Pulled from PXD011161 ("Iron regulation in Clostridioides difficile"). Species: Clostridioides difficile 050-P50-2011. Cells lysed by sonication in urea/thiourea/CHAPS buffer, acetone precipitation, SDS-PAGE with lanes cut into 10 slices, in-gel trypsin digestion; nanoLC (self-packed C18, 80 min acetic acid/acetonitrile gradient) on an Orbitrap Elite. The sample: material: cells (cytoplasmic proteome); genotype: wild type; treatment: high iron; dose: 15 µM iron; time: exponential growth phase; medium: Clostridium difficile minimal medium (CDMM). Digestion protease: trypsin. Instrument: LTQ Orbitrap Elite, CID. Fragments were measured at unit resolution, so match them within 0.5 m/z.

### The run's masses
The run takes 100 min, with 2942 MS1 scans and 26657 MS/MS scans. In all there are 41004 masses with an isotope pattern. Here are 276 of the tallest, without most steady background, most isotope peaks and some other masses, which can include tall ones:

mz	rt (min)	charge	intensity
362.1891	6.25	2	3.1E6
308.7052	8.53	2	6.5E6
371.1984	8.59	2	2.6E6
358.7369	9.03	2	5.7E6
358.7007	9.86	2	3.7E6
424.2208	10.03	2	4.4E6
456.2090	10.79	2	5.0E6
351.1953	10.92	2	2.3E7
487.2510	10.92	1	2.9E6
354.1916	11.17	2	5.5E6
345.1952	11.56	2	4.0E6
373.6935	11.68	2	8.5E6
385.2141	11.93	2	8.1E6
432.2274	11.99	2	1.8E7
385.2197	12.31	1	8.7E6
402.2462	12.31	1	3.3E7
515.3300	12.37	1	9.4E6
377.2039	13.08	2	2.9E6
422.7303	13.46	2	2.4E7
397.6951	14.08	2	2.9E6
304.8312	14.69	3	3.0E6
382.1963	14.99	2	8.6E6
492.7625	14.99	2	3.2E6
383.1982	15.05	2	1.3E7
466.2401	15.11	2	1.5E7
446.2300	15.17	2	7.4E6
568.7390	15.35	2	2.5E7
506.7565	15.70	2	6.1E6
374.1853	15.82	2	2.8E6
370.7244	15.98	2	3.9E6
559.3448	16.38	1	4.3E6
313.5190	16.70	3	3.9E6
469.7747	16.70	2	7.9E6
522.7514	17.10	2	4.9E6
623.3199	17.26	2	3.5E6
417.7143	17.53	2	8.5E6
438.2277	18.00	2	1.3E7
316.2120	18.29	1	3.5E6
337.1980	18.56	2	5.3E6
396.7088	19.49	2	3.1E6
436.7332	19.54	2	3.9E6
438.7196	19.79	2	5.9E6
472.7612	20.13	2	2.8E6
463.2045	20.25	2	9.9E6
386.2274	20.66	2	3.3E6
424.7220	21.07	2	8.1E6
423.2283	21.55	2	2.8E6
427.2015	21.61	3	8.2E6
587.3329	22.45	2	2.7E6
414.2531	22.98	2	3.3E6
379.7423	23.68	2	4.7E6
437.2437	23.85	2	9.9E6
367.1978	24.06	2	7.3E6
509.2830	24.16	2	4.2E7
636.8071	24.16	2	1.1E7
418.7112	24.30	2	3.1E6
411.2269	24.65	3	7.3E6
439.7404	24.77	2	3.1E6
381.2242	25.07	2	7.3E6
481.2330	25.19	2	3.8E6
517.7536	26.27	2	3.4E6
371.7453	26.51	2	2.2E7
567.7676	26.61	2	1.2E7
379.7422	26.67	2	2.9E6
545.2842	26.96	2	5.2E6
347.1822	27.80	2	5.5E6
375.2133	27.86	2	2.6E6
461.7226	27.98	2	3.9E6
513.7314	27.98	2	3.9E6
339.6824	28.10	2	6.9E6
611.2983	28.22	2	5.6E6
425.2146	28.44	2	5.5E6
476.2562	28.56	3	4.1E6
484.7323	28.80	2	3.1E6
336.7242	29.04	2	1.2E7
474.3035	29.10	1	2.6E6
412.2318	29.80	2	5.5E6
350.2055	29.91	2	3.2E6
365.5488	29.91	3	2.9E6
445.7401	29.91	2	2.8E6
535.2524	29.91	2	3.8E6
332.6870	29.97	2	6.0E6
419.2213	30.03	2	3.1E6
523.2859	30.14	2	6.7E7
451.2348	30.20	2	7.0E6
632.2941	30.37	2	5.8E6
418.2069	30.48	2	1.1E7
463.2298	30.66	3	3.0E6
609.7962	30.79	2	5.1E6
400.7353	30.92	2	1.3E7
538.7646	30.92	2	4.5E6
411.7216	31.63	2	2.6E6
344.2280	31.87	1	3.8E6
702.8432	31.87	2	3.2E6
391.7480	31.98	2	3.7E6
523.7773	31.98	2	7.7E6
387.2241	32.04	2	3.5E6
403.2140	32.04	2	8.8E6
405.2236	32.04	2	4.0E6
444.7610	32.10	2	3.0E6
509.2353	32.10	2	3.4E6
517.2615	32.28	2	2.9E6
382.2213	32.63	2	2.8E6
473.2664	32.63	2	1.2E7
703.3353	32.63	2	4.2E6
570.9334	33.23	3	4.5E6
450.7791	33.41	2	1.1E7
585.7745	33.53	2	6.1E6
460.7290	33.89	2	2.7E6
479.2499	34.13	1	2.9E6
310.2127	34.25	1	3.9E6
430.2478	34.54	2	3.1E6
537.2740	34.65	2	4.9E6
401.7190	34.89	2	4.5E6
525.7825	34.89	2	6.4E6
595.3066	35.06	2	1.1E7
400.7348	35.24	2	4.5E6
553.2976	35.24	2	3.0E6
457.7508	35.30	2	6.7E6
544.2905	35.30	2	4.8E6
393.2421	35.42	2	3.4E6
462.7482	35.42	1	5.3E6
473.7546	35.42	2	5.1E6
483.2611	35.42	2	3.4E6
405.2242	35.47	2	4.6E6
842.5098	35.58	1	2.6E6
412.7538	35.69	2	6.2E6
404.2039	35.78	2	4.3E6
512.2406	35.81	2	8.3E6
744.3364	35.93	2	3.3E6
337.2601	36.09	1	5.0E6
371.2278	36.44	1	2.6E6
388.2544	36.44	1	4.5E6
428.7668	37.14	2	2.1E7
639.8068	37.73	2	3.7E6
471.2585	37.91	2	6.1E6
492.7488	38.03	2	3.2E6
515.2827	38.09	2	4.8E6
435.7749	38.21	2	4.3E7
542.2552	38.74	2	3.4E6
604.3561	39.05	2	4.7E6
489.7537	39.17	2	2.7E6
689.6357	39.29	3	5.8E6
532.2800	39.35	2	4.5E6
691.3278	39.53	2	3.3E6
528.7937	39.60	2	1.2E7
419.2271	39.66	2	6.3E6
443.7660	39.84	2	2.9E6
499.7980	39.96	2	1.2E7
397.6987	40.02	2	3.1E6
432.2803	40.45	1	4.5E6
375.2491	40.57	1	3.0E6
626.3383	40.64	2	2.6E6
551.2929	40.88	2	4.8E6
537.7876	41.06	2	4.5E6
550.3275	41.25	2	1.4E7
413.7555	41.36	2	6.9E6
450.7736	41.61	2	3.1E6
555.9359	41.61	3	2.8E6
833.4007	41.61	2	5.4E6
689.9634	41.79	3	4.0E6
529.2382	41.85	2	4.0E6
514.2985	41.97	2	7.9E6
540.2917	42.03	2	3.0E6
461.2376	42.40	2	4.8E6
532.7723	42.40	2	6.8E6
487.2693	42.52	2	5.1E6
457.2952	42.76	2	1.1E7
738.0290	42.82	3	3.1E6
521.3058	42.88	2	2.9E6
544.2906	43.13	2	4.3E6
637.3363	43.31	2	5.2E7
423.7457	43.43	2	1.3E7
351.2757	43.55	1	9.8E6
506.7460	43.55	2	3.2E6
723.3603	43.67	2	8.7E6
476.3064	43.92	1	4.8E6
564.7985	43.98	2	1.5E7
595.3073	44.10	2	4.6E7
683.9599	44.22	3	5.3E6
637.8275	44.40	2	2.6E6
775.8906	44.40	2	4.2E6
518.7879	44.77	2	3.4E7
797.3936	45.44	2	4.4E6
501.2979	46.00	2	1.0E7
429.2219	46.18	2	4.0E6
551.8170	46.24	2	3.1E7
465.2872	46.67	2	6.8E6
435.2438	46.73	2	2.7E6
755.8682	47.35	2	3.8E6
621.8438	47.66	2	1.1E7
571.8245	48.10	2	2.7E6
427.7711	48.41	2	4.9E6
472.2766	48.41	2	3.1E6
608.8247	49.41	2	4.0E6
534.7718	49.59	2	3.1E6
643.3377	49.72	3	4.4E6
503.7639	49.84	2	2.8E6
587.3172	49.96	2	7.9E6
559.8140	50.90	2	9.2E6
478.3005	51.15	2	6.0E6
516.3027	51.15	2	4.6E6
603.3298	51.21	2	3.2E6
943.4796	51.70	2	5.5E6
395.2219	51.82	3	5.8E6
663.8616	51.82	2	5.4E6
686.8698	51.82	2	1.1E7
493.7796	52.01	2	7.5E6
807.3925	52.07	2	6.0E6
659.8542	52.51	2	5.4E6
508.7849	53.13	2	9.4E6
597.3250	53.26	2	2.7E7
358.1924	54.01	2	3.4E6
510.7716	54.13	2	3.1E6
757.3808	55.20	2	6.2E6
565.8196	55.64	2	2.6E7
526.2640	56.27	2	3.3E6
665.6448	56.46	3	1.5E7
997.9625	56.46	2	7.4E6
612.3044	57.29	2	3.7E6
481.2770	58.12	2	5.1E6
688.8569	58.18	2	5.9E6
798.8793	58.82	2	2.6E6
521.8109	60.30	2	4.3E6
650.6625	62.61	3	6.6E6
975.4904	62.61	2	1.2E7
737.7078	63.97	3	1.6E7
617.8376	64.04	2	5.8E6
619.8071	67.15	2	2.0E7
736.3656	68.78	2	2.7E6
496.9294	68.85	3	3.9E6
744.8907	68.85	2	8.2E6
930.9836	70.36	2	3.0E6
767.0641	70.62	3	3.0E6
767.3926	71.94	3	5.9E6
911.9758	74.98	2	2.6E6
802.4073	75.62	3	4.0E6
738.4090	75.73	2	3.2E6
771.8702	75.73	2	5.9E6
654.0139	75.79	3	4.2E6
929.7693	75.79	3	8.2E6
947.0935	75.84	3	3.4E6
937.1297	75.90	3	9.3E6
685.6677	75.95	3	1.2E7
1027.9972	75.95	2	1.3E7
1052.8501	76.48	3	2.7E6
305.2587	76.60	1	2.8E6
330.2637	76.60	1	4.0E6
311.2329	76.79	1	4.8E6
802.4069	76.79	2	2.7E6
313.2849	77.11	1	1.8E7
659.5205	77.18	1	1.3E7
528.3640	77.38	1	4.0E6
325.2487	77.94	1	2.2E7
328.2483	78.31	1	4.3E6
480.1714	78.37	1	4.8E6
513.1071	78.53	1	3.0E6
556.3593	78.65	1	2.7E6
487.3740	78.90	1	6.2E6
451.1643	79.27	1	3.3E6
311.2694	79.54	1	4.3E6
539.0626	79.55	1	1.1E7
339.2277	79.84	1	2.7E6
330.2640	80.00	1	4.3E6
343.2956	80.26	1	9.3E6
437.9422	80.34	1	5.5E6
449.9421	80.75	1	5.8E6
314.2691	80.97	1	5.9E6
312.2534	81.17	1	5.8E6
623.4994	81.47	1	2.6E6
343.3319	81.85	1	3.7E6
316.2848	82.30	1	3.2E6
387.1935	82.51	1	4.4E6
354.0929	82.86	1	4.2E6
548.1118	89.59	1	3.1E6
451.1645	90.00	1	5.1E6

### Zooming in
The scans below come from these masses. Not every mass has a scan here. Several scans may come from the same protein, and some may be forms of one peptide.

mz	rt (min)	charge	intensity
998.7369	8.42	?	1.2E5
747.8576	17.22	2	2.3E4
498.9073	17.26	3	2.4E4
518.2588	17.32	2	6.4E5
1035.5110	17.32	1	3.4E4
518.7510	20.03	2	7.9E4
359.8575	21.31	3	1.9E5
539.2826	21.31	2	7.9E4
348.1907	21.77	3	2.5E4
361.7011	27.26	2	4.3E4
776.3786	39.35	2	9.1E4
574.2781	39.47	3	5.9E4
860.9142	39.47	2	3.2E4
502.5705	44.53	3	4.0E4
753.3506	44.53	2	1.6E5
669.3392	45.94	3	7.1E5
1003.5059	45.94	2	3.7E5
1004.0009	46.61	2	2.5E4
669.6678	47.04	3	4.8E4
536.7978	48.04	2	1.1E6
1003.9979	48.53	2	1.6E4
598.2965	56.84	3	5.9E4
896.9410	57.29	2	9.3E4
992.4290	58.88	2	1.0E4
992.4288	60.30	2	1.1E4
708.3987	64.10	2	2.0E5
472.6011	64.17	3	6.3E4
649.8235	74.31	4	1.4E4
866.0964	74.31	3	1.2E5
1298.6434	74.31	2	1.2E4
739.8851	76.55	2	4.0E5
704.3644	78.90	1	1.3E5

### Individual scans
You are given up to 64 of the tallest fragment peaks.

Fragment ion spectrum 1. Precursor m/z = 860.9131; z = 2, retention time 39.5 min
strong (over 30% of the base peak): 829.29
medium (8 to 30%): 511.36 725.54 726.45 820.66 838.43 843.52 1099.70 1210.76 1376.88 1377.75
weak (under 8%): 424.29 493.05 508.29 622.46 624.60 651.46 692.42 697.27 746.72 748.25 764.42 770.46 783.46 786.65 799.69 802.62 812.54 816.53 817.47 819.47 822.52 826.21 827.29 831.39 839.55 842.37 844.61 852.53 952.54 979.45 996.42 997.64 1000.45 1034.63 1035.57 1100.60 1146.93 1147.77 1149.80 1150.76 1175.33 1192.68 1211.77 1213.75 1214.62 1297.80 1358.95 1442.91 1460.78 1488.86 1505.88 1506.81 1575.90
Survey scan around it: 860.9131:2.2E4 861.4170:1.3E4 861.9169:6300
Proposed sequence: SKEYNNM[Oxidation]ITLSYNK [99%]
Peaks accounted for: 424.29: y3 | 508.29: b4 | 511.36: y4 | 622.46: b5 | 624.60: y5 | 725.54: y6 | 820.66: y7-H2O | 838.43: y7 | 839.55: y7 iso1 | 1099.70: y9 | 1100.60: y9 iso1 | 1192.68: b10-H2O | 1210.76: b10 | 1211.77: b10 iso1 | 1213.75: y10 | 1297.80: b11 | 1376.88: y11 | 1377.75: y11 iso1 | 1442.91: b12-H2O | 1460.78: b12 | 1488.86: y12-NH3 | 1505.88: y12 | 1506.81: y12 iso1

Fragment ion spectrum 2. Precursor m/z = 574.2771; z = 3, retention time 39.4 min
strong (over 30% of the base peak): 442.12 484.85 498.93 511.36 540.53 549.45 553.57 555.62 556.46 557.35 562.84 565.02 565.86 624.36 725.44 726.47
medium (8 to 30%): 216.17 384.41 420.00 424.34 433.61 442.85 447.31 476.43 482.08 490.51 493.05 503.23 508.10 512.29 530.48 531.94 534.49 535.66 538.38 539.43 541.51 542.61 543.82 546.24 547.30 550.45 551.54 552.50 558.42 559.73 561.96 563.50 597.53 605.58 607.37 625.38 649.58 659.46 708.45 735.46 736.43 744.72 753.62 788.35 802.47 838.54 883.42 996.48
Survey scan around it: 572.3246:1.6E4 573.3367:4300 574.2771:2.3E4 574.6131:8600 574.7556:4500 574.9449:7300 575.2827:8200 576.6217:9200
The same neutral mass as scan 1, in a different charge state and at about the same time. Recurring here: scan 1's y3, y4, y5, y6 and y7.
Proposed sequence: SKEYNNM[Oxidation]ITLSYNK [99%]
Peaks accounted for: 216.17: b2 | 420.00: y7^2 | 424.34: y3 | 442.12: b7^2 | 498.93: b8^2 | 511.36: y4 | 512.29: y4 iso1 | 540.53: b9-H2O^2 | 549.45: b9^2 | 607.37: y10^2 or y5-NH3 | 624.36: y5 | 625.38: y5 iso1 | 649.58: b11^2 | 725.44: y6 | 726.47: y6 iso1 | 753.62: y12^2 | 838.54: y7 | 883.42: b7 | 996.48: b8

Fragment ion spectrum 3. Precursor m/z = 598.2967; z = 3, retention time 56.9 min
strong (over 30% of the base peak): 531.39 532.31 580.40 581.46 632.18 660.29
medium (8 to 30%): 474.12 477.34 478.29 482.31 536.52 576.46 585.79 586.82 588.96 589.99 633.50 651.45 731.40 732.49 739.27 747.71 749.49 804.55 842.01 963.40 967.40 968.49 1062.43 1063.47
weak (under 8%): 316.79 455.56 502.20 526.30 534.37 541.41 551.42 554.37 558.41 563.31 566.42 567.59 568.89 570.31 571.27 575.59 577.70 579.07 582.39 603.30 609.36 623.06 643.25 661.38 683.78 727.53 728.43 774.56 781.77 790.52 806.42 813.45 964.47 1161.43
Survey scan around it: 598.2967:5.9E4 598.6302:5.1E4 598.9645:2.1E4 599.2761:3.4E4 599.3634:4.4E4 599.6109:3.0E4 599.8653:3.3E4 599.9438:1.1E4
Proposed sequence: NGEM[Oxidation]LVSTDVVTGDLAR [90%]
Peaks accounted for: 316.79: y6^2 | 474.12: y4 | 482.31: b9^2 | 531.39: y5 | 532.31: y5 iso1 | 581.46: b11^2 | 632.18: y6 or b12^2 | 643.25: b6-NH3 | 651.45: b13-H2O^2 | 660.29: b6 or b13^2 | 731.40: y7 | 732.49: y7 iso1 | 774.56: b15^2 | 963.40: b9 | 964.47: b9 iso1 | 1062.43: b10 | 1063.47: b10 iso1 | 1161.43: b11

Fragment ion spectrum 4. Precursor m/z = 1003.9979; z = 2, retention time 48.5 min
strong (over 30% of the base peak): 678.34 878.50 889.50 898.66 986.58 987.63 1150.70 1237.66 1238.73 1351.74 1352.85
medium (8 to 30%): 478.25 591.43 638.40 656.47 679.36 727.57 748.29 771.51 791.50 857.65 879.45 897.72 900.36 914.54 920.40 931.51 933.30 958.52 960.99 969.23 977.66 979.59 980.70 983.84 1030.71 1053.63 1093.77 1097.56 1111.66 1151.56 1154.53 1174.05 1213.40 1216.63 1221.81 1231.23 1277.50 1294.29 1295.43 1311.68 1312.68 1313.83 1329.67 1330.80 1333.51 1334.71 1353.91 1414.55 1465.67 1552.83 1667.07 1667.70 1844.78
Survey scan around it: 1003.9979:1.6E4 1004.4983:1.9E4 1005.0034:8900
Proposed sequence: LVQN[Deamidated]SINSGNTSISLDESK [45%] or LVQNSIN[Deamidated]SGNTSISLDESK [20%] or LVQ[Deamidated]NSINSGNTSISLDESK [5%]
Peaks accounted for (top candidate): 478.25: y4 | 591.43: y5 | 638.40: b6-H2O | 656.47: b6 | 678.34: y6 | 679.36: y6 iso1 | 791.50: y7 | 857.65: b8 | 878.50: y8 | 879.45: y8 iso1 | 914.54: b9 | 979.59: y9 | 1111.66: b11-H2O | 1150.70: y11 | 1151.56: y11 iso1 | 1216.63: b12 | 1237.66: y12 | 1311.68: b13-H2O | 1329.67: b13 | 1330.80: b13 iso1 | 1351.74: y13 | 1352.85: y13 iso1

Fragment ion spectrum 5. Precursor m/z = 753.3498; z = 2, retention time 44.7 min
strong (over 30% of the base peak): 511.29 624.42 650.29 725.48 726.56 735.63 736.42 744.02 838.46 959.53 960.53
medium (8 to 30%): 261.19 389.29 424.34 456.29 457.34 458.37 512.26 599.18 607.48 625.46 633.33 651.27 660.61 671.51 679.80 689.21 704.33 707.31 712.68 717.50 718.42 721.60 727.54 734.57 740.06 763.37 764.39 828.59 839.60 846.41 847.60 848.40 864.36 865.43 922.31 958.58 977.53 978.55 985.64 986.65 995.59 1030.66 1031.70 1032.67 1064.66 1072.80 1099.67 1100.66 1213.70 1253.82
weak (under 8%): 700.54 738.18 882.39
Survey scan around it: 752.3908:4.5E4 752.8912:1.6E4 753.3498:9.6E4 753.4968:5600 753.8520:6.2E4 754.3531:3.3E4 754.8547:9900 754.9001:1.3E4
Relative to scan 2, the neutral mass is about 215.12 Da lighter. Shared peaks include scan 2's y3, y4, y5, y6 and y7.
Proposed sequence: EYNNM[Oxidation]ITLSYNK [99%]
Peaks accounted for: 261.19: y2 | 389.29: b3-H2O | 424.34: y3 | 511.29: y4 | 512.26: y4 iso1 | 607.48: y10^2 or y5-NH3 | 624.42: y5 | 625.46: y5 iso1 | 650.29: b5-H2O | 689.21: y11^2 | 725.48: y6 | 726.56: y6 iso1 | 744.02: precursor-H2O^2 | 763.37: b6-H2O | 838.46: y7 | 839.60: y7 iso1 | 864.36: b7-H2O | 882.39: b7 | 977.53: b8-H2O | 978.55: b8-NH3 | 985.64: y8 | 986.65: y8 iso1 | 995.59: b8 | 1064.66: b9-H2O | 1099.67: y9 | 1100.66: y9 iso1 | 1213.70: y10

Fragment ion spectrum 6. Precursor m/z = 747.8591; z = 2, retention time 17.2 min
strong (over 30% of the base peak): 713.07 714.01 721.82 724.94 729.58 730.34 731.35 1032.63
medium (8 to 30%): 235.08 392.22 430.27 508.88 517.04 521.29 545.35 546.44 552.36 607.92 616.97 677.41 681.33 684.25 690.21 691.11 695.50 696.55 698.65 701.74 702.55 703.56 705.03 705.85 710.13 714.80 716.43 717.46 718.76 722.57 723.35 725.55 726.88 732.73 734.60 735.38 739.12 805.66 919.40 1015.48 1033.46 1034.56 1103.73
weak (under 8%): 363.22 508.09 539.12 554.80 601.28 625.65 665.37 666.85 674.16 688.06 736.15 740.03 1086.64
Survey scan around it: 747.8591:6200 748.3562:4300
Proposed sequence: VYEAPNNTKDSEK [98%]
Peaks accounted for: 235.08: a2 | 363.22: y3 | 392.22: b3 | 517.04: y9^2 | 552.36: y10^2 | 616.97: y11^2 | 674.16: b6 | 739.12: precursor-H2O^2 | 1015.48: y9-NH3 | 1032.63: y9 | 1033.46: y9 iso1 | 1086.64: y10-NH3 | 1103.73: y10

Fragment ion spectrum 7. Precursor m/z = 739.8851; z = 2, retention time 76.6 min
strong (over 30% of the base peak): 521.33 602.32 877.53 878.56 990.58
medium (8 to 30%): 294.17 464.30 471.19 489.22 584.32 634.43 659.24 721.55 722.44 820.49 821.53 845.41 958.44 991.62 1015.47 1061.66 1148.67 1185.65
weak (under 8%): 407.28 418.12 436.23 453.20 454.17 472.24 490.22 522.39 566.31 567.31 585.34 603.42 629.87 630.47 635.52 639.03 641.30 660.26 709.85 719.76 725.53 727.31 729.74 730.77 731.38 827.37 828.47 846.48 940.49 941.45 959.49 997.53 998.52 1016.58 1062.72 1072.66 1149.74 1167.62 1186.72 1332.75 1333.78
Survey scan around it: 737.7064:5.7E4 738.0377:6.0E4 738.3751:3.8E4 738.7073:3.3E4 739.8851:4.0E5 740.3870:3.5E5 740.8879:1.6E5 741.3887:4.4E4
Proposed sequence: DSQSAIGWIGGIFK [99%]
Peaks accounted for: 294.17: y2 | 407.28: y3 | 418.12: b4 | 464.30: y4 | 471.19: b5-H2O | 489.22: b5 | 490.22: b5 iso1 | 521.33: y5 | 522.39: y5 iso1 | 584.32: b6-H2O | 602.32: b6 | 603.42: b6 iso1 | 634.43: y6 | 635.52: y6 iso1 | 639.03: y12^2 | 641.30: b7-H2O | 659.24: b7 | 660.26: b7 iso1 | 820.49: y7 | 821.53: y7 iso1 | 827.37: b8-H2O | 845.41: b8 | 846.48: b8 iso1 | 877.53: y8 | 878.56: y8 iso1 | 940.49: b9-H2O | 958.44: b9 | 959.49: b9 iso1 | 990.58: y9 | 991.62: y9 iso1 | 997.53: b10-H2O | 998.52: b10-NH3 | 1015.47: b10 | 1016.58: b10 iso1 | 1061.66: y10 | 1062.72: y10 iso1 | 1072.66: b11 | 1148.67: y11 | 1149.74: y11 iso1 | 1167.62: b12-H2O | 1185.65: b12 | 1186.72: b12 iso1 | 1332.75: b13 | 1333.78: b13 iso1

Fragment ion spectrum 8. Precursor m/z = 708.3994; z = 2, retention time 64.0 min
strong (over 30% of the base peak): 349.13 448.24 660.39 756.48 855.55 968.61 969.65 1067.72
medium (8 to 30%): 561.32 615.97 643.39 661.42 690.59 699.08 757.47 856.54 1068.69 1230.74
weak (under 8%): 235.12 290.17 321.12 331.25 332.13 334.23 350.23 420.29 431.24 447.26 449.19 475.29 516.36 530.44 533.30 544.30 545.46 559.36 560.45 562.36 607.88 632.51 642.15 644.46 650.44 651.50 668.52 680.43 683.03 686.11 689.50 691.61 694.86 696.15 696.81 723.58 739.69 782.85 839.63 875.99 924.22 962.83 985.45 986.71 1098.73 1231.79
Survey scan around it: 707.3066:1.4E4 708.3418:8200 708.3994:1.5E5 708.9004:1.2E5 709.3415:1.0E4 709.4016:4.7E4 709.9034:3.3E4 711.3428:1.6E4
Proposed sequence: NAYVIVPEVLGNK [98%]
Peaks accounted for: 331.25: b3-H2O | 349.13: b3 | 350.23: b3 iso1 | 420.29: a4 | 448.24: b4 | 449.19: b4 iso1 | 530.44: y5 | 533.30: a5 | 544.30: b5-NH3 | 561.32: b5 | 562.36: b5 iso1 | 615.97: y11^2 | 643.39: b6-NH3 | 644.46: b6-NH3 iso1 | 651.50: y12^2 | 660.39: b6 | 661.42: b6 iso1 | 699.08: precursor-H2O^2 | 756.48: y7 | 757.47: b7 | 855.55: y8 | 856.54: y8 iso1 | 968.61: y9 | 969.65: y9 iso1 | 985.45: b9 | 1067.72: y10 | 1068.69: y10 iso1 | 1098.73: b10 | 1230.74: y11 | 1231.79: y11 iso1

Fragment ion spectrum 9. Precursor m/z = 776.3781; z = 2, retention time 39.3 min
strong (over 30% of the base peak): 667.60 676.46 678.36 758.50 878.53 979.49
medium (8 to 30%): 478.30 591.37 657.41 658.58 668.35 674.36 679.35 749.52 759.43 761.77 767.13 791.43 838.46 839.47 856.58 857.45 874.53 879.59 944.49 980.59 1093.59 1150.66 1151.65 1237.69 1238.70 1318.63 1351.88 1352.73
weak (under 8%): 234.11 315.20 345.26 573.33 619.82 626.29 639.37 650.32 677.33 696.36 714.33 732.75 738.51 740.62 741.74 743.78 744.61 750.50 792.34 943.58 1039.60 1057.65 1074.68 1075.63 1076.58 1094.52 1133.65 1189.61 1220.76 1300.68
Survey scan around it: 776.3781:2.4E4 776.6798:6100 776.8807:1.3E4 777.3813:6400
Proposed sequence: SINSGNTSISLDESK [99%]
Peaks accounted for: 234.11: y2 | 315.20: b3 | 345.26: y3-H2O | 478.30: y4 | 591.37: y5 | 657.41: b7-NH3 | 667.60: y13-H2O^2 | 674.36: b7 | 676.46: y13^2 | 678.36: y6 | 679.35: y6 iso1 | 791.43: y7 | 792.34: y7 iso1 | 856.58: b9-H2O | 857.45: b9-NH3 | 874.53: b9 | 878.53: y8 | 879.59: y8 iso1 | 943.58: b10-H2O | 944.49: b10-NH3 | 979.49: y9 | 980.59: y9 iso1 | 1057.65: b11-NH3 | 1074.68: b11 | 1093.59: y10 | 1094.52: y10 iso1 | 1133.65: y11-NH3 | 1150.66: y11 | 1151.65: y11 iso1 | 1189.61: b12 | 1220.76: y12-NH3 | 1237.69: y12 | 1238.70: y12 iso1 | 1300.68: b13-H2O | 1318.63: b13 | 1351.88: y13 | 1352.73: y13 iso1

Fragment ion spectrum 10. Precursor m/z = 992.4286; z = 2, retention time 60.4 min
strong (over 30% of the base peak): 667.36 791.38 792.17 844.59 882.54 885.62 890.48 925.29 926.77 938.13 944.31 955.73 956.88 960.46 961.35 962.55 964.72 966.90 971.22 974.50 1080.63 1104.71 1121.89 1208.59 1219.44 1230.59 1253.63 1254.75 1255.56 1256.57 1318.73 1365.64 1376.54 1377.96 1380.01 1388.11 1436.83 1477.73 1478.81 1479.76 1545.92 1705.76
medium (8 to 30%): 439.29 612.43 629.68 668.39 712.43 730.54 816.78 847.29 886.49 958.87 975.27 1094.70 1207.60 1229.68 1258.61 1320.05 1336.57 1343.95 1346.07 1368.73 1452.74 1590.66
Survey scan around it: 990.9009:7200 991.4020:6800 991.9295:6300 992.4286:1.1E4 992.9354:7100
Proposed sequence: NYDITFDNDAM[Oxidation]VEYTR selected as M+1 [99%]
Peaks accounted for: 439.29: y3 | 667.36: y5 | 668.39: y5 iso1 | 730.54: y12-H2O^2 | 885.62: y7 | 886.49: y7 iso1 | 1229.68: y10 | 1376.54: y11 | 1477.73: y12 | 1590.66: y13 | 1705.76: y14

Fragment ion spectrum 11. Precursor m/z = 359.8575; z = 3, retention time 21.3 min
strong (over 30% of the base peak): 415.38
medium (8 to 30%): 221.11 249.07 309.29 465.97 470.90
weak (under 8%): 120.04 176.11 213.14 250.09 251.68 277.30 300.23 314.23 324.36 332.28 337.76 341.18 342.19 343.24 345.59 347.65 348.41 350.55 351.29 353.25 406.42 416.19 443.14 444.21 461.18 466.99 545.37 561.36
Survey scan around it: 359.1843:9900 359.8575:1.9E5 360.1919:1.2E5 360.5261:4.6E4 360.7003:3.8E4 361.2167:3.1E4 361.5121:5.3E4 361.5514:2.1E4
Proposed sequence: FTPDDKVQK [98%]
Peaks accounted for: 221.11: a2 | 249.07: b2 | 309.29: y5^2 | 406.42: y7-H2O^2 | 415.38: y7^2 | 443.14: b4-H2O | 444.21: b4-H2O iso1 | 461.18: b4 | 465.97: y8^2

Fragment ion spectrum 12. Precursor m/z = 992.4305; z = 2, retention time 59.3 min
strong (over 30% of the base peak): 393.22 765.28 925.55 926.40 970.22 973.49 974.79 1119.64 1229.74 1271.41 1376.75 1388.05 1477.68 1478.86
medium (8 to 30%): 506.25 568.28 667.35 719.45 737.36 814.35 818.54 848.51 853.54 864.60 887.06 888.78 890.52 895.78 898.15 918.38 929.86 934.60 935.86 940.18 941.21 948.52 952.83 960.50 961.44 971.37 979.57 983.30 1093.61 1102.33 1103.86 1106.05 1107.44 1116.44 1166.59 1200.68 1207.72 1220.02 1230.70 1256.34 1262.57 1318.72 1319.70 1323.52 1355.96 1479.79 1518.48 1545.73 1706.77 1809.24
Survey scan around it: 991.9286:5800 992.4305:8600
Proposed sequence: NYDITFDNDAM[Oxidation]VEYTR selected as M+1 [99%]
Peaks accounted for: 393.22: b3 | 506.25: b4 | 568.28: y4 | 667.35: y5 | 737.36: b6-NH3 | 814.35: y6 | 853.54: y14^2 | 1229.74: y10 | 1230.70: y10 iso1 | 1376.75: y11 | 1477.68: y12 | 1478.86: y12 iso1

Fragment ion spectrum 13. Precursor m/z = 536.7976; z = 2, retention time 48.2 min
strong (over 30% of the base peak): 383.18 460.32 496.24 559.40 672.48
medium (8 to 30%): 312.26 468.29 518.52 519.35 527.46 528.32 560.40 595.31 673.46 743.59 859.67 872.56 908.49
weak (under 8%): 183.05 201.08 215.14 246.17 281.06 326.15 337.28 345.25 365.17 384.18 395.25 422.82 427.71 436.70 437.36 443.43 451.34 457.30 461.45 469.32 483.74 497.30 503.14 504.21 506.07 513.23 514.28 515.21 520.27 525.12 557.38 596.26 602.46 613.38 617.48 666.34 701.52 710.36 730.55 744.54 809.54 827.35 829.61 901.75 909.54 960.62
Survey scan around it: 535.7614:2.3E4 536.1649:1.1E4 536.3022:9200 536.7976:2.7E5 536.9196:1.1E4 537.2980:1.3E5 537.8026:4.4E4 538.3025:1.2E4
Proposed sequence: EAEALVDVVK [99%]
Peaks accounted for: 183.05: b2-H2O | 201.08: b2 | 246.17: y2 | 312.26: b3-H2O | 345.25: y3 | 383.18: b4-H2O | 384.18: b4-H2O iso1 | 460.32: y4 | 461.45: y4 iso1 | 496.24: b5-H2O | 497.30: b5-H2O iso1 | 514.28: b5 | 515.21: b5 iso1 | 559.40: y5 | 560.40: y5 iso1 | 595.31: b6-H2O | 596.26: b6-H2O iso1 | 613.38: b6 | 672.48: y6 | 673.46: y6 iso1 | 710.36: b7-H2O | 743.59: y7 | 744.54: y7 iso1 | 809.54: b8-H2O | 872.56: y8 | 908.49: b9-H2O | 909.54: b9-H2O iso1

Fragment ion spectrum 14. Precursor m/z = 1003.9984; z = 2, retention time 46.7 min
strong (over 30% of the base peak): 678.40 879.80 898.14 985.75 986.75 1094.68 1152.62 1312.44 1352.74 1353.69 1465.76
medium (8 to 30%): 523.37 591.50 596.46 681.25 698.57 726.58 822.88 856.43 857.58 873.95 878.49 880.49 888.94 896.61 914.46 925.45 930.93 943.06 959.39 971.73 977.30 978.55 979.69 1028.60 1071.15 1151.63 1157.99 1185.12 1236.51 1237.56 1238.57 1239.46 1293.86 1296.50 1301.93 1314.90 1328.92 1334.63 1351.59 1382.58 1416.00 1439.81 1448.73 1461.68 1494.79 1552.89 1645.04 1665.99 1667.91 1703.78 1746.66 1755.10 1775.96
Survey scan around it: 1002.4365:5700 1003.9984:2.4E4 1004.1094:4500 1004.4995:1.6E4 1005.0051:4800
Relative to scan 9, this peptide measures about 455.24 Da heavier. Shared peaks include scan 9's y5, y6, y8 and y9. Shifted by that mass: scan 9's b12 to 1645.04 (b16 here).
Proposed sequence: LVQNSINSGN[Deamidated]TSISLDESK [95%]
Peaks accounted for: 591.50: y5 | 678.40: y6 | 856.43: b8 | 857.58: b8 iso1 | 878.49: y8 | 896.61: b9-NH3 | 898.14: y17^2 | 979.69: y9 | 1028.60: b10 | 1094.68: y10 | 1151.63: y11 | 1352.74: y13 | 1448.73: y14-NH3 | 1465.76: y14 | 1552.89: y15 | 1645.04: b16

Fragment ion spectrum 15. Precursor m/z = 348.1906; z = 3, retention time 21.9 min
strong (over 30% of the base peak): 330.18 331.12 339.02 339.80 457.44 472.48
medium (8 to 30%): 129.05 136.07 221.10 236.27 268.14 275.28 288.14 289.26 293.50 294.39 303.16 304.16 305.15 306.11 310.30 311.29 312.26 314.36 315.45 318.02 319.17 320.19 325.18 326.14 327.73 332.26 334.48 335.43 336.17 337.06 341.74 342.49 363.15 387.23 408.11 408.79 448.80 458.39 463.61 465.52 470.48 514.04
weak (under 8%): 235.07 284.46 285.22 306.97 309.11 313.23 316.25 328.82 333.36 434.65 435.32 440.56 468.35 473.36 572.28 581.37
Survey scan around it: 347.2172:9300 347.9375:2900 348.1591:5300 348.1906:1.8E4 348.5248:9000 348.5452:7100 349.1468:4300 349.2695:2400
Proposed sequence: VKKDDFYK [98%]
Peaks accounted for: 136.07: imm. Y | 236.27: b4^2 | 310.30: y2 | 408.11: y6^2 | 448.80: b7^2 | 457.44: y3 | 472.48: y7^2 | 572.28: y4

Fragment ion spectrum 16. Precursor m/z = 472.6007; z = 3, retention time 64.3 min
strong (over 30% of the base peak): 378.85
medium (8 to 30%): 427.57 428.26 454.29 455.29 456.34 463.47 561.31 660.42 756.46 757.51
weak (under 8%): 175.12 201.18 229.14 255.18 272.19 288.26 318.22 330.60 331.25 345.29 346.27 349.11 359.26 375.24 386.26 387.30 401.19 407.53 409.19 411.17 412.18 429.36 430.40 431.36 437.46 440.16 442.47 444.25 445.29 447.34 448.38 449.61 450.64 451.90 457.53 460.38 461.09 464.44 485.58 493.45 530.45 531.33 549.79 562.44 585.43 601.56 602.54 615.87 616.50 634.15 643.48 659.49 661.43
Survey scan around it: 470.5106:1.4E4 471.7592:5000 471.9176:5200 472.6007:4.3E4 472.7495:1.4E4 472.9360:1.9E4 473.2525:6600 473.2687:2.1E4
The same neutral mass as scan 8, in a different charge state and at about the same time. Recurring here: that scan's b3, b5, b6, y5, y7 and y11^2.
Proposed sequence: NAYVIVPEVLGNK [99%]
Peaks accounted for: 318.22: y3 | 349.11: b3 | 378.85: y7^2 | 428.26: y8^2 | 530.45: y5 | 561.31: b5 | 562.44: b5 iso1 | 615.87: y11^2 | 659.49: y6 | 660.42: b6 | 661.43: b6 iso1 | 756.46: y7

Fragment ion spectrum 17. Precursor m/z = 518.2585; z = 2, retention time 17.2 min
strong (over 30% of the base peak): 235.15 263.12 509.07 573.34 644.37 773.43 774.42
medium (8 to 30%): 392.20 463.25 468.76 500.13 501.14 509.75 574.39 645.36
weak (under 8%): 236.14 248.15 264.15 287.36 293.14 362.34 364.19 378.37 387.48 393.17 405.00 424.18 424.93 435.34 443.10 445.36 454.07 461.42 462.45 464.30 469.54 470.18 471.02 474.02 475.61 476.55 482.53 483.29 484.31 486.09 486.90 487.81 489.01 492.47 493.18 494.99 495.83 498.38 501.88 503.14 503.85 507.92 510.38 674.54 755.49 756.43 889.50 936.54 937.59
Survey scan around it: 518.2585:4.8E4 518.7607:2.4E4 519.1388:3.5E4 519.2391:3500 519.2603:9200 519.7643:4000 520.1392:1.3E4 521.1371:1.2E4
Compared with scan 6, this peptide measures about 459.20 Da lighter. Shared peaks include scan 6's b3. Shifted by that mass, divided by the ion's charge: that scan's y9 to 573.34 (y5 here), y9^2 to 287.36 (y5^2 here), y10 to 644.37 (y6 here).
Proposed sequence: VYEAPNNTK [99%]
Peaks accounted for: 235.15: a2 | 248.15: y2 | 263.12: b2 | 287.36: y5^2 | 364.19: a3 | 392.20: b3 | 393.17: b3 iso1 | 463.25: b4 | 464.30: b4 iso1 | 468.76: y8^2 | 509.07: precursor-H2O^2 | 573.34: y5 | 574.39: y5 iso1 | 644.37: y6 | 645.36: y6 iso1 | 755.49: y7-H2O | 756.43: y7-NH3 | 773.43: y7 | 774.42: y7 iso1 | 936.54: y8 | 937.59: y8 iso1

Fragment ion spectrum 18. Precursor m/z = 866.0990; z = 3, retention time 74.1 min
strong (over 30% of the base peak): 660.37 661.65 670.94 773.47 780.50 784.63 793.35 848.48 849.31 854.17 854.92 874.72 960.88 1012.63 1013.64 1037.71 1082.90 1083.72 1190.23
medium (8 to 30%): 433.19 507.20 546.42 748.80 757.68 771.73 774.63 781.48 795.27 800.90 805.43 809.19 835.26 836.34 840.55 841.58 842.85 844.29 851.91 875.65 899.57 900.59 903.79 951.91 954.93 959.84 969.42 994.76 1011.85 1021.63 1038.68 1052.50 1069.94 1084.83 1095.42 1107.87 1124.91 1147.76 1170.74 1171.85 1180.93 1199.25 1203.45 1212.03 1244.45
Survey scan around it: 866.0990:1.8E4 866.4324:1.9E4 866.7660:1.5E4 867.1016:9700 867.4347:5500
Proposed sequence: TVEQVNDLLASSTNSYTLNLEER [99%]
Peaks accounted for: 433.19: y3 | 546.42: y4 | 660.37: y5 | 757.68: y13^2 | 773.47: y6 | 774.63: y6 iso1 | 780.50: b15^2 | 793.35: y14^2 | 874.72: y7 | 875.65: y7 iso1 | 899.57: b8 | 900.59: b8 iso1 | 969.42: b18^2 | 1012.63: b9 | 1037.71: y8 | 1038.68: y8 iso1 | 1082.90: b20^2 | 1170.74: b11 | 1171.85: b11 iso1 | 1212.03: b22^2

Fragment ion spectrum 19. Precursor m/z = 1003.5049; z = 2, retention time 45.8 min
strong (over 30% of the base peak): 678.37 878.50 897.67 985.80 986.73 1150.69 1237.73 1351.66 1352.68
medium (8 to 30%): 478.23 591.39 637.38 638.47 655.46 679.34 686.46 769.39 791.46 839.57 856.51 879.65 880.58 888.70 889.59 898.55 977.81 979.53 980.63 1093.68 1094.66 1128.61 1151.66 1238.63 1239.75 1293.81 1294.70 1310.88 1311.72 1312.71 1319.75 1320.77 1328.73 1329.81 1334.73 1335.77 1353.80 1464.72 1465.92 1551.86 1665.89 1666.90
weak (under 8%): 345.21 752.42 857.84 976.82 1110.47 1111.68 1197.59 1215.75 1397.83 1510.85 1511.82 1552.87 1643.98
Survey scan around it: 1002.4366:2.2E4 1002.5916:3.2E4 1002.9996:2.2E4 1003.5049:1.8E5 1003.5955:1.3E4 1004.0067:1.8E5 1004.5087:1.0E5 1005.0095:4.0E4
Compared with scan 14, the neutral mass is about 0.99 Da lighter. Shared peaks include that scan's b8, y5, y6, y8, y9 and y17^2.
Proposed sequence: LVQNSINSGNTSISLDESK [99%]
Peaks accounted for: 345.21: y3-H2O | 478.23: y4 | 591.39: y5 | 637.38: b6-H2O | 655.46: b6 | 678.37: y6 | 679.34: y6 iso1 | 752.42: b7-NH3 | 769.39: b7 | 791.46: y7 | 839.57: b8-NH3 | 856.51: b8 | 878.50: y8 | 879.65: y8 iso1 | 897.67: y17^2 | 979.53: y9 | 980.63: y9 iso1 | 1093.68: y10 | 1110.47: b11-H2O | 1111.68: b11-NH3 | 1128.61: b11 | 1150.69: y11 | 1151.66: y11 iso1 | 1197.59: b12-H2O | 1215.75: b12 | 1237.73: y12 | 1238.63: y12 iso1 | 1328.73: b13 | 1329.81: b13 iso1 | 1334.73: y13-NH3 | 1335.77: y13-NH3 iso1 | 1351.66: y13 | 1352.68: y13 iso1 | 1397.83: b14-H2O | 1464.72: y14 | 1465.92: y14 iso1 | 1510.85: b15-H2O | 1551.86: y15 | 1552.87: y15 iso1 | 1643.98: b16 | 1665.89: y16 | 1666.90: y16 iso1

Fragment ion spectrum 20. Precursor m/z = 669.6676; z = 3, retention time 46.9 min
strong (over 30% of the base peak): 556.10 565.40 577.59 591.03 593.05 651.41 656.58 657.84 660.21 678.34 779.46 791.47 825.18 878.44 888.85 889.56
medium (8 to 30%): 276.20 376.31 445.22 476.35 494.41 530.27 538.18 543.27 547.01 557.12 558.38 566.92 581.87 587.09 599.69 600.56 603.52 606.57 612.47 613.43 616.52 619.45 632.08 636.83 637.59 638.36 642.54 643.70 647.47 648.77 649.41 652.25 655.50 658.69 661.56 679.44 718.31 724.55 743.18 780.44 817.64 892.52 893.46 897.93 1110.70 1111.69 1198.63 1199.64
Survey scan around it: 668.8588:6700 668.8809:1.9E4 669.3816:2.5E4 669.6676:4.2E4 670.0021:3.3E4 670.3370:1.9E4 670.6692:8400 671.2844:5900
Same neutral mass as scan 14, in a different charge state and at about the same time. A modification may sit on another residue here, which would move the fragments between the two sites. Recurring here: that scan's y6, y8 and y17^2.
Proposed sequence: LVQN[Deamidated]SINSGNTSISLDESK [60%] or LVQ[Deamidated]NSINSGNTSISLDESK [15%] or LVQNSIN[Deamidated]SGNTSISLDESK [15%]
Peaks accounted for (top candidate): 543.27: b5 | 565.40: b11^2 | 566.92: y11-H2O^2 | 619.45: y12^2 | 656.58: b13-H2O^2 | 678.34: y6 | 679.44: y6 iso1 | 791.47: y7 | 878.44: y8 | 897.93: y17^2

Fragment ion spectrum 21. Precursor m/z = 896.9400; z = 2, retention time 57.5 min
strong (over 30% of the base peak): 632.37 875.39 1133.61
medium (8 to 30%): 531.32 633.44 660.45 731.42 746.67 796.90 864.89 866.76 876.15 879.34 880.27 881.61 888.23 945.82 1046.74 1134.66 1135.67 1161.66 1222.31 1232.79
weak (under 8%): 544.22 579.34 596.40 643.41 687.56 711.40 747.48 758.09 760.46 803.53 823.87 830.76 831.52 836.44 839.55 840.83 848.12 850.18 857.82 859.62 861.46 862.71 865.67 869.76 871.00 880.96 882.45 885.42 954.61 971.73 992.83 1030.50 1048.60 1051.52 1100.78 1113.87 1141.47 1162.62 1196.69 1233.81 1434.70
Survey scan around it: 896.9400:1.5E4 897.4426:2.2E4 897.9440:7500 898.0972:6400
Same neutral mass as scan 3, at another charge. Recurring here: scan 3's b11, y5 and y7.
Proposed sequence: NGEM[Oxidation]LVSTDVVTGDLAR [99%]
Peaks accounted for: 531.32: y5 | 544.22: b5-NH3 | 632.37: y6 | 633.44: y6 iso1 | 643.41: b6-NH3 | 660.45: b6 | 731.42: y7 | 888.23: precursor-H2O^2 | 945.82: y9 | 1046.74: y10 | 1133.61: y11 | 1134.66: y11 iso1 | 1161.66: b11 | 1162.62: b11 iso1 | 1232.79: y12 | 1233.81: y12 iso1 | 1434.70: b14

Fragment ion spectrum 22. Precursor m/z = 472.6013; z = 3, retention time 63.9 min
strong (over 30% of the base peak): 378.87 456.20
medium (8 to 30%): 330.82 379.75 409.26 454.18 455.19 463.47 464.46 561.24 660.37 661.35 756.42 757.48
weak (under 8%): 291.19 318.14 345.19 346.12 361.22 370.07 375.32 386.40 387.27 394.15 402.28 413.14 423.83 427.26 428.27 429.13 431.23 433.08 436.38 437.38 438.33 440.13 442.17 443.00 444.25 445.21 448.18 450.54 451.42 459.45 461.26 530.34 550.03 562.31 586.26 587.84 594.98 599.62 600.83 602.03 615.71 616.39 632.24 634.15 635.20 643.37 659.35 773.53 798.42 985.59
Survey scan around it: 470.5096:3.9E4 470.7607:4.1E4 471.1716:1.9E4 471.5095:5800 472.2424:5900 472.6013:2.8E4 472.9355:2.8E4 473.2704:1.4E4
The same precursor as scan 16 and at about the same time. Shared peaks include that scan's b5, b6, y3, y5, y6, y7, y7^2 and y8^2.
Proposed sequence: NAYVIVPEVLGNK [99%]
Peaks accounted for: 318.14: y3 | 330.82: b6^2 | 378.87: y7^2 | 428.27: y8^2 | 448.18: b4 | 530.34: y5 | 561.24: b5 | 562.31: b5 iso1 | 659.35: y6 | 660.37: b6 | 661.35: b6 iso1 | 756.42: y7 | 985.59: b9

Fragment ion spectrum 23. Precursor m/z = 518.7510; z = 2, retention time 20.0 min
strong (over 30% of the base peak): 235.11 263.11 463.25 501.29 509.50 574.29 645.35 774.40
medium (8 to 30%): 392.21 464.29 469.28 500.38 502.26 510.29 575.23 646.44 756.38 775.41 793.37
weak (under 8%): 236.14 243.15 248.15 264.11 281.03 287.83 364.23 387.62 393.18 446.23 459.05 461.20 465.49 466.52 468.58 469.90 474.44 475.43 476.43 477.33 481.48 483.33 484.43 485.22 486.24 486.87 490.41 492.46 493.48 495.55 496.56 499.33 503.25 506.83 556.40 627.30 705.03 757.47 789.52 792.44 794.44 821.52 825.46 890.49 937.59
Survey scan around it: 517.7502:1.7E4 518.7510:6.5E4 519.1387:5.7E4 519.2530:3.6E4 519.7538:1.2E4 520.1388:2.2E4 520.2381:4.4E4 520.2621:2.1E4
Compared with scan 17, the neutral mass is about 0.98 Da heavier. Shared peaks include scan 17's b2, b3, b4 and y2.
Proposed sequence: VYEAPNN[Deamidated]TK [60%] or VYEAPN[Deamidated]NTK [35%]
Peaks accounted for (top candidate): 235.11: a2 | 248.15: y2 | 263.11: b2 | 364.23: a3 | 392.21: b3 | 393.18: b3 iso1 | 463.25: b4 | 464.29: b4 iso1 | 469.28: y8^2 | 509.50: precursor-H2O^2 | 556.40: y5-H2O | 574.29: y5 | 575.23: y5 iso1 | 627.30: y6-H2O | 645.35: y6 | 646.44: y6 iso1 | 756.38: y7-H2O | 757.47: y7-H2O iso1 | 774.40: y7 | 775.41: y7 iso1 | 890.49: b8

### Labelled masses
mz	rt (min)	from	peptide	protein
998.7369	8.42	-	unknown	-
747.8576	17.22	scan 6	VYEAPNNTKDSEK	L,D-transpeptidase/peptidoglycan binding protein (A0A9Q7WSN9)
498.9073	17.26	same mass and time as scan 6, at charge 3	VYEAPNNTKDSEK	L,D-transpeptidase/peptidoglycan binding protein (A0A9Q7WSN9)
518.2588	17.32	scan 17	VYEAPNNTK	L,D-transpeptidase/peptidoglycan binding protein (A0A9Q7WSN9)
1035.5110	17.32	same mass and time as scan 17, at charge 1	VYEAPNNTK	L,D-transpeptidase/peptidoglycan binding protein (A0A9Q7WSN9)
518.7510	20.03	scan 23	VYEAPNN[Deamidated]TK (site uncertain)	L,D-transpeptidase/peptidoglycan binding protein (A0A9Q7WSN9)
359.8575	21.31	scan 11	FTPDDKVQK	L,D-transpeptidase/peptidoglycan binding protein (A0A9Q7WSN9)
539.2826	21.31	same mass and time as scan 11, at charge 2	FTPDDKVQK	L,D-transpeptidase/peptidoglycan binding protein (A0A9Q7WSN9)
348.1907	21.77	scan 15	VKKDDFYK	L,D-transpeptidase/peptidoglycan binding protein (A0A9Q7WSN9)
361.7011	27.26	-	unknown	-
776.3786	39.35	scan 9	SINSGNTSISLDESK	L,D-transpeptidase/peptidoglycan binding protein (A0A9Q7WSN9)
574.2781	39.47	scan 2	SKEYNNM[Oxidation]ITLSYNK	L,D-transpeptidase/peptidoglycan binding protein (A0A9Q7WSN9)
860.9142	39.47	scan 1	SKEYNNM[Oxidation]ITLSYNK	L,D-transpeptidase/peptidoglycan binding protein (A0A9Q7WSN9)
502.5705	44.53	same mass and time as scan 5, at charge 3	EYNNM[Oxidation]ITLSYNK	L,D-transpeptidase/peptidoglycan binding protein (A0A9Q7WSN9)
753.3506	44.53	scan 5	EYNNM[Oxidation]ITLSYNK	L,D-transpeptidase/peptidoglycan binding protein (A0A9Q7WSN9)
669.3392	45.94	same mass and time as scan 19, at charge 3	LVQNSINSGNTSISLDESK	L,D-transpeptidase/peptidoglycan binding protein (A0A9Q7WSN9)
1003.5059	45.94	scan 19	LVQNSINSGNTSISLDESK	L,D-transpeptidase/peptidoglycan binding protein (A0A9Q7WSN9)
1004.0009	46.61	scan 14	LVQNSINSGN[Deamidated]TSISLDESK	L,D-transpeptidase/peptidoglycan binding protein (A0A9Q7WSN9)
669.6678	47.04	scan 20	LVQN[Deamidated]SINSGNTSISLDESK (site uncertain)	L,D-transpeptidase/peptidoglycan binding protein (A0A9Q7WSN9)
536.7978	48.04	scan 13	EAEALVDVVK	L,D-transpeptidase/peptidoglycan binding protein (A0A9Q7WSN9)
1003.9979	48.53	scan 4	LVQN[Deamidated]SINSGNTSISLDESK (only a guess)	L,D-transpeptidase/peptidoglycan binding protein (A0A9Q7WSN9), if the peptide is right
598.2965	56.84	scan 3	NGEM[Oxidation]LVSTDVVTGDLAR	L,D-transpeptidase/peptidoglycan binding protein (A0A9Q7WSN9)
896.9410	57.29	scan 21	NGEM[Oxidation]LVSTDVVTGDLAR	L,D-transpeptidase/peptidoglycan binding protein (A0A9Q7WSN9)
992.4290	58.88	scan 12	NYDITFDNDAM[Oxidation]VEYTR selected as M+1	L,D-transpeptidase/peptidoglycan binding protein (A0A9Q7WSN9)
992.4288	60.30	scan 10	NYDITFDNDAM[Oxidation]VEYTR selected as M+1	L,D-transpeptidase/peptidoglycan binding protein (A0A9Q7WSN9)
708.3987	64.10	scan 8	NAYVIVPEVLGNK	L,D-transpeptidase/peptidoglycan binding protein (A0A9Q7WSN9)
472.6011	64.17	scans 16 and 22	NAYVIVPEVLGNK	L,D-transpeptidase/peptidoglycan binding protein (A0A9Q7WSN9)
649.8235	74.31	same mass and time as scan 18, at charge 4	TVEQVNDLLASSTNSYTLNLEER	L,D-transpeptidase/peptidoglycan binding protein (A0A9Q7WSN9)
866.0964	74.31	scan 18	TVEQVNDLLASSTNSYTLNLEER	L,D-transpeptidase/peptidoglycan binding protein (A0A9Q7WSN9)
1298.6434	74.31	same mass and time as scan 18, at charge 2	TVEQVNDLLASSTNSYTLNLEER	L,D-transpeptidase/peptidoglycan binding protein (A0A9Q7WSN9)
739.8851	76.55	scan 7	DSQSAIGWIGGIFK	L,D-transpeptidase/peptidoglycan binding protein (A0A9Q7WSN9)
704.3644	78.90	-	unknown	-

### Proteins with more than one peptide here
- Scans 1, 2, 3, 5, 6, 7, 8, 9, 10, 11, 12, 13, 14, 15, 16, 17, 18, 19, 20, 21, 22 and 23: 14 peptides of L,D-transpeptidase/peptidoglycan binding protein (KRM00_000381, A0A9Q7WSN9). These scans cover residues 57-79, 95-103, 106-133, 166-218, 261-276, 315-324 and 366-382 of its 469 residues. Scan 4 may belong here too.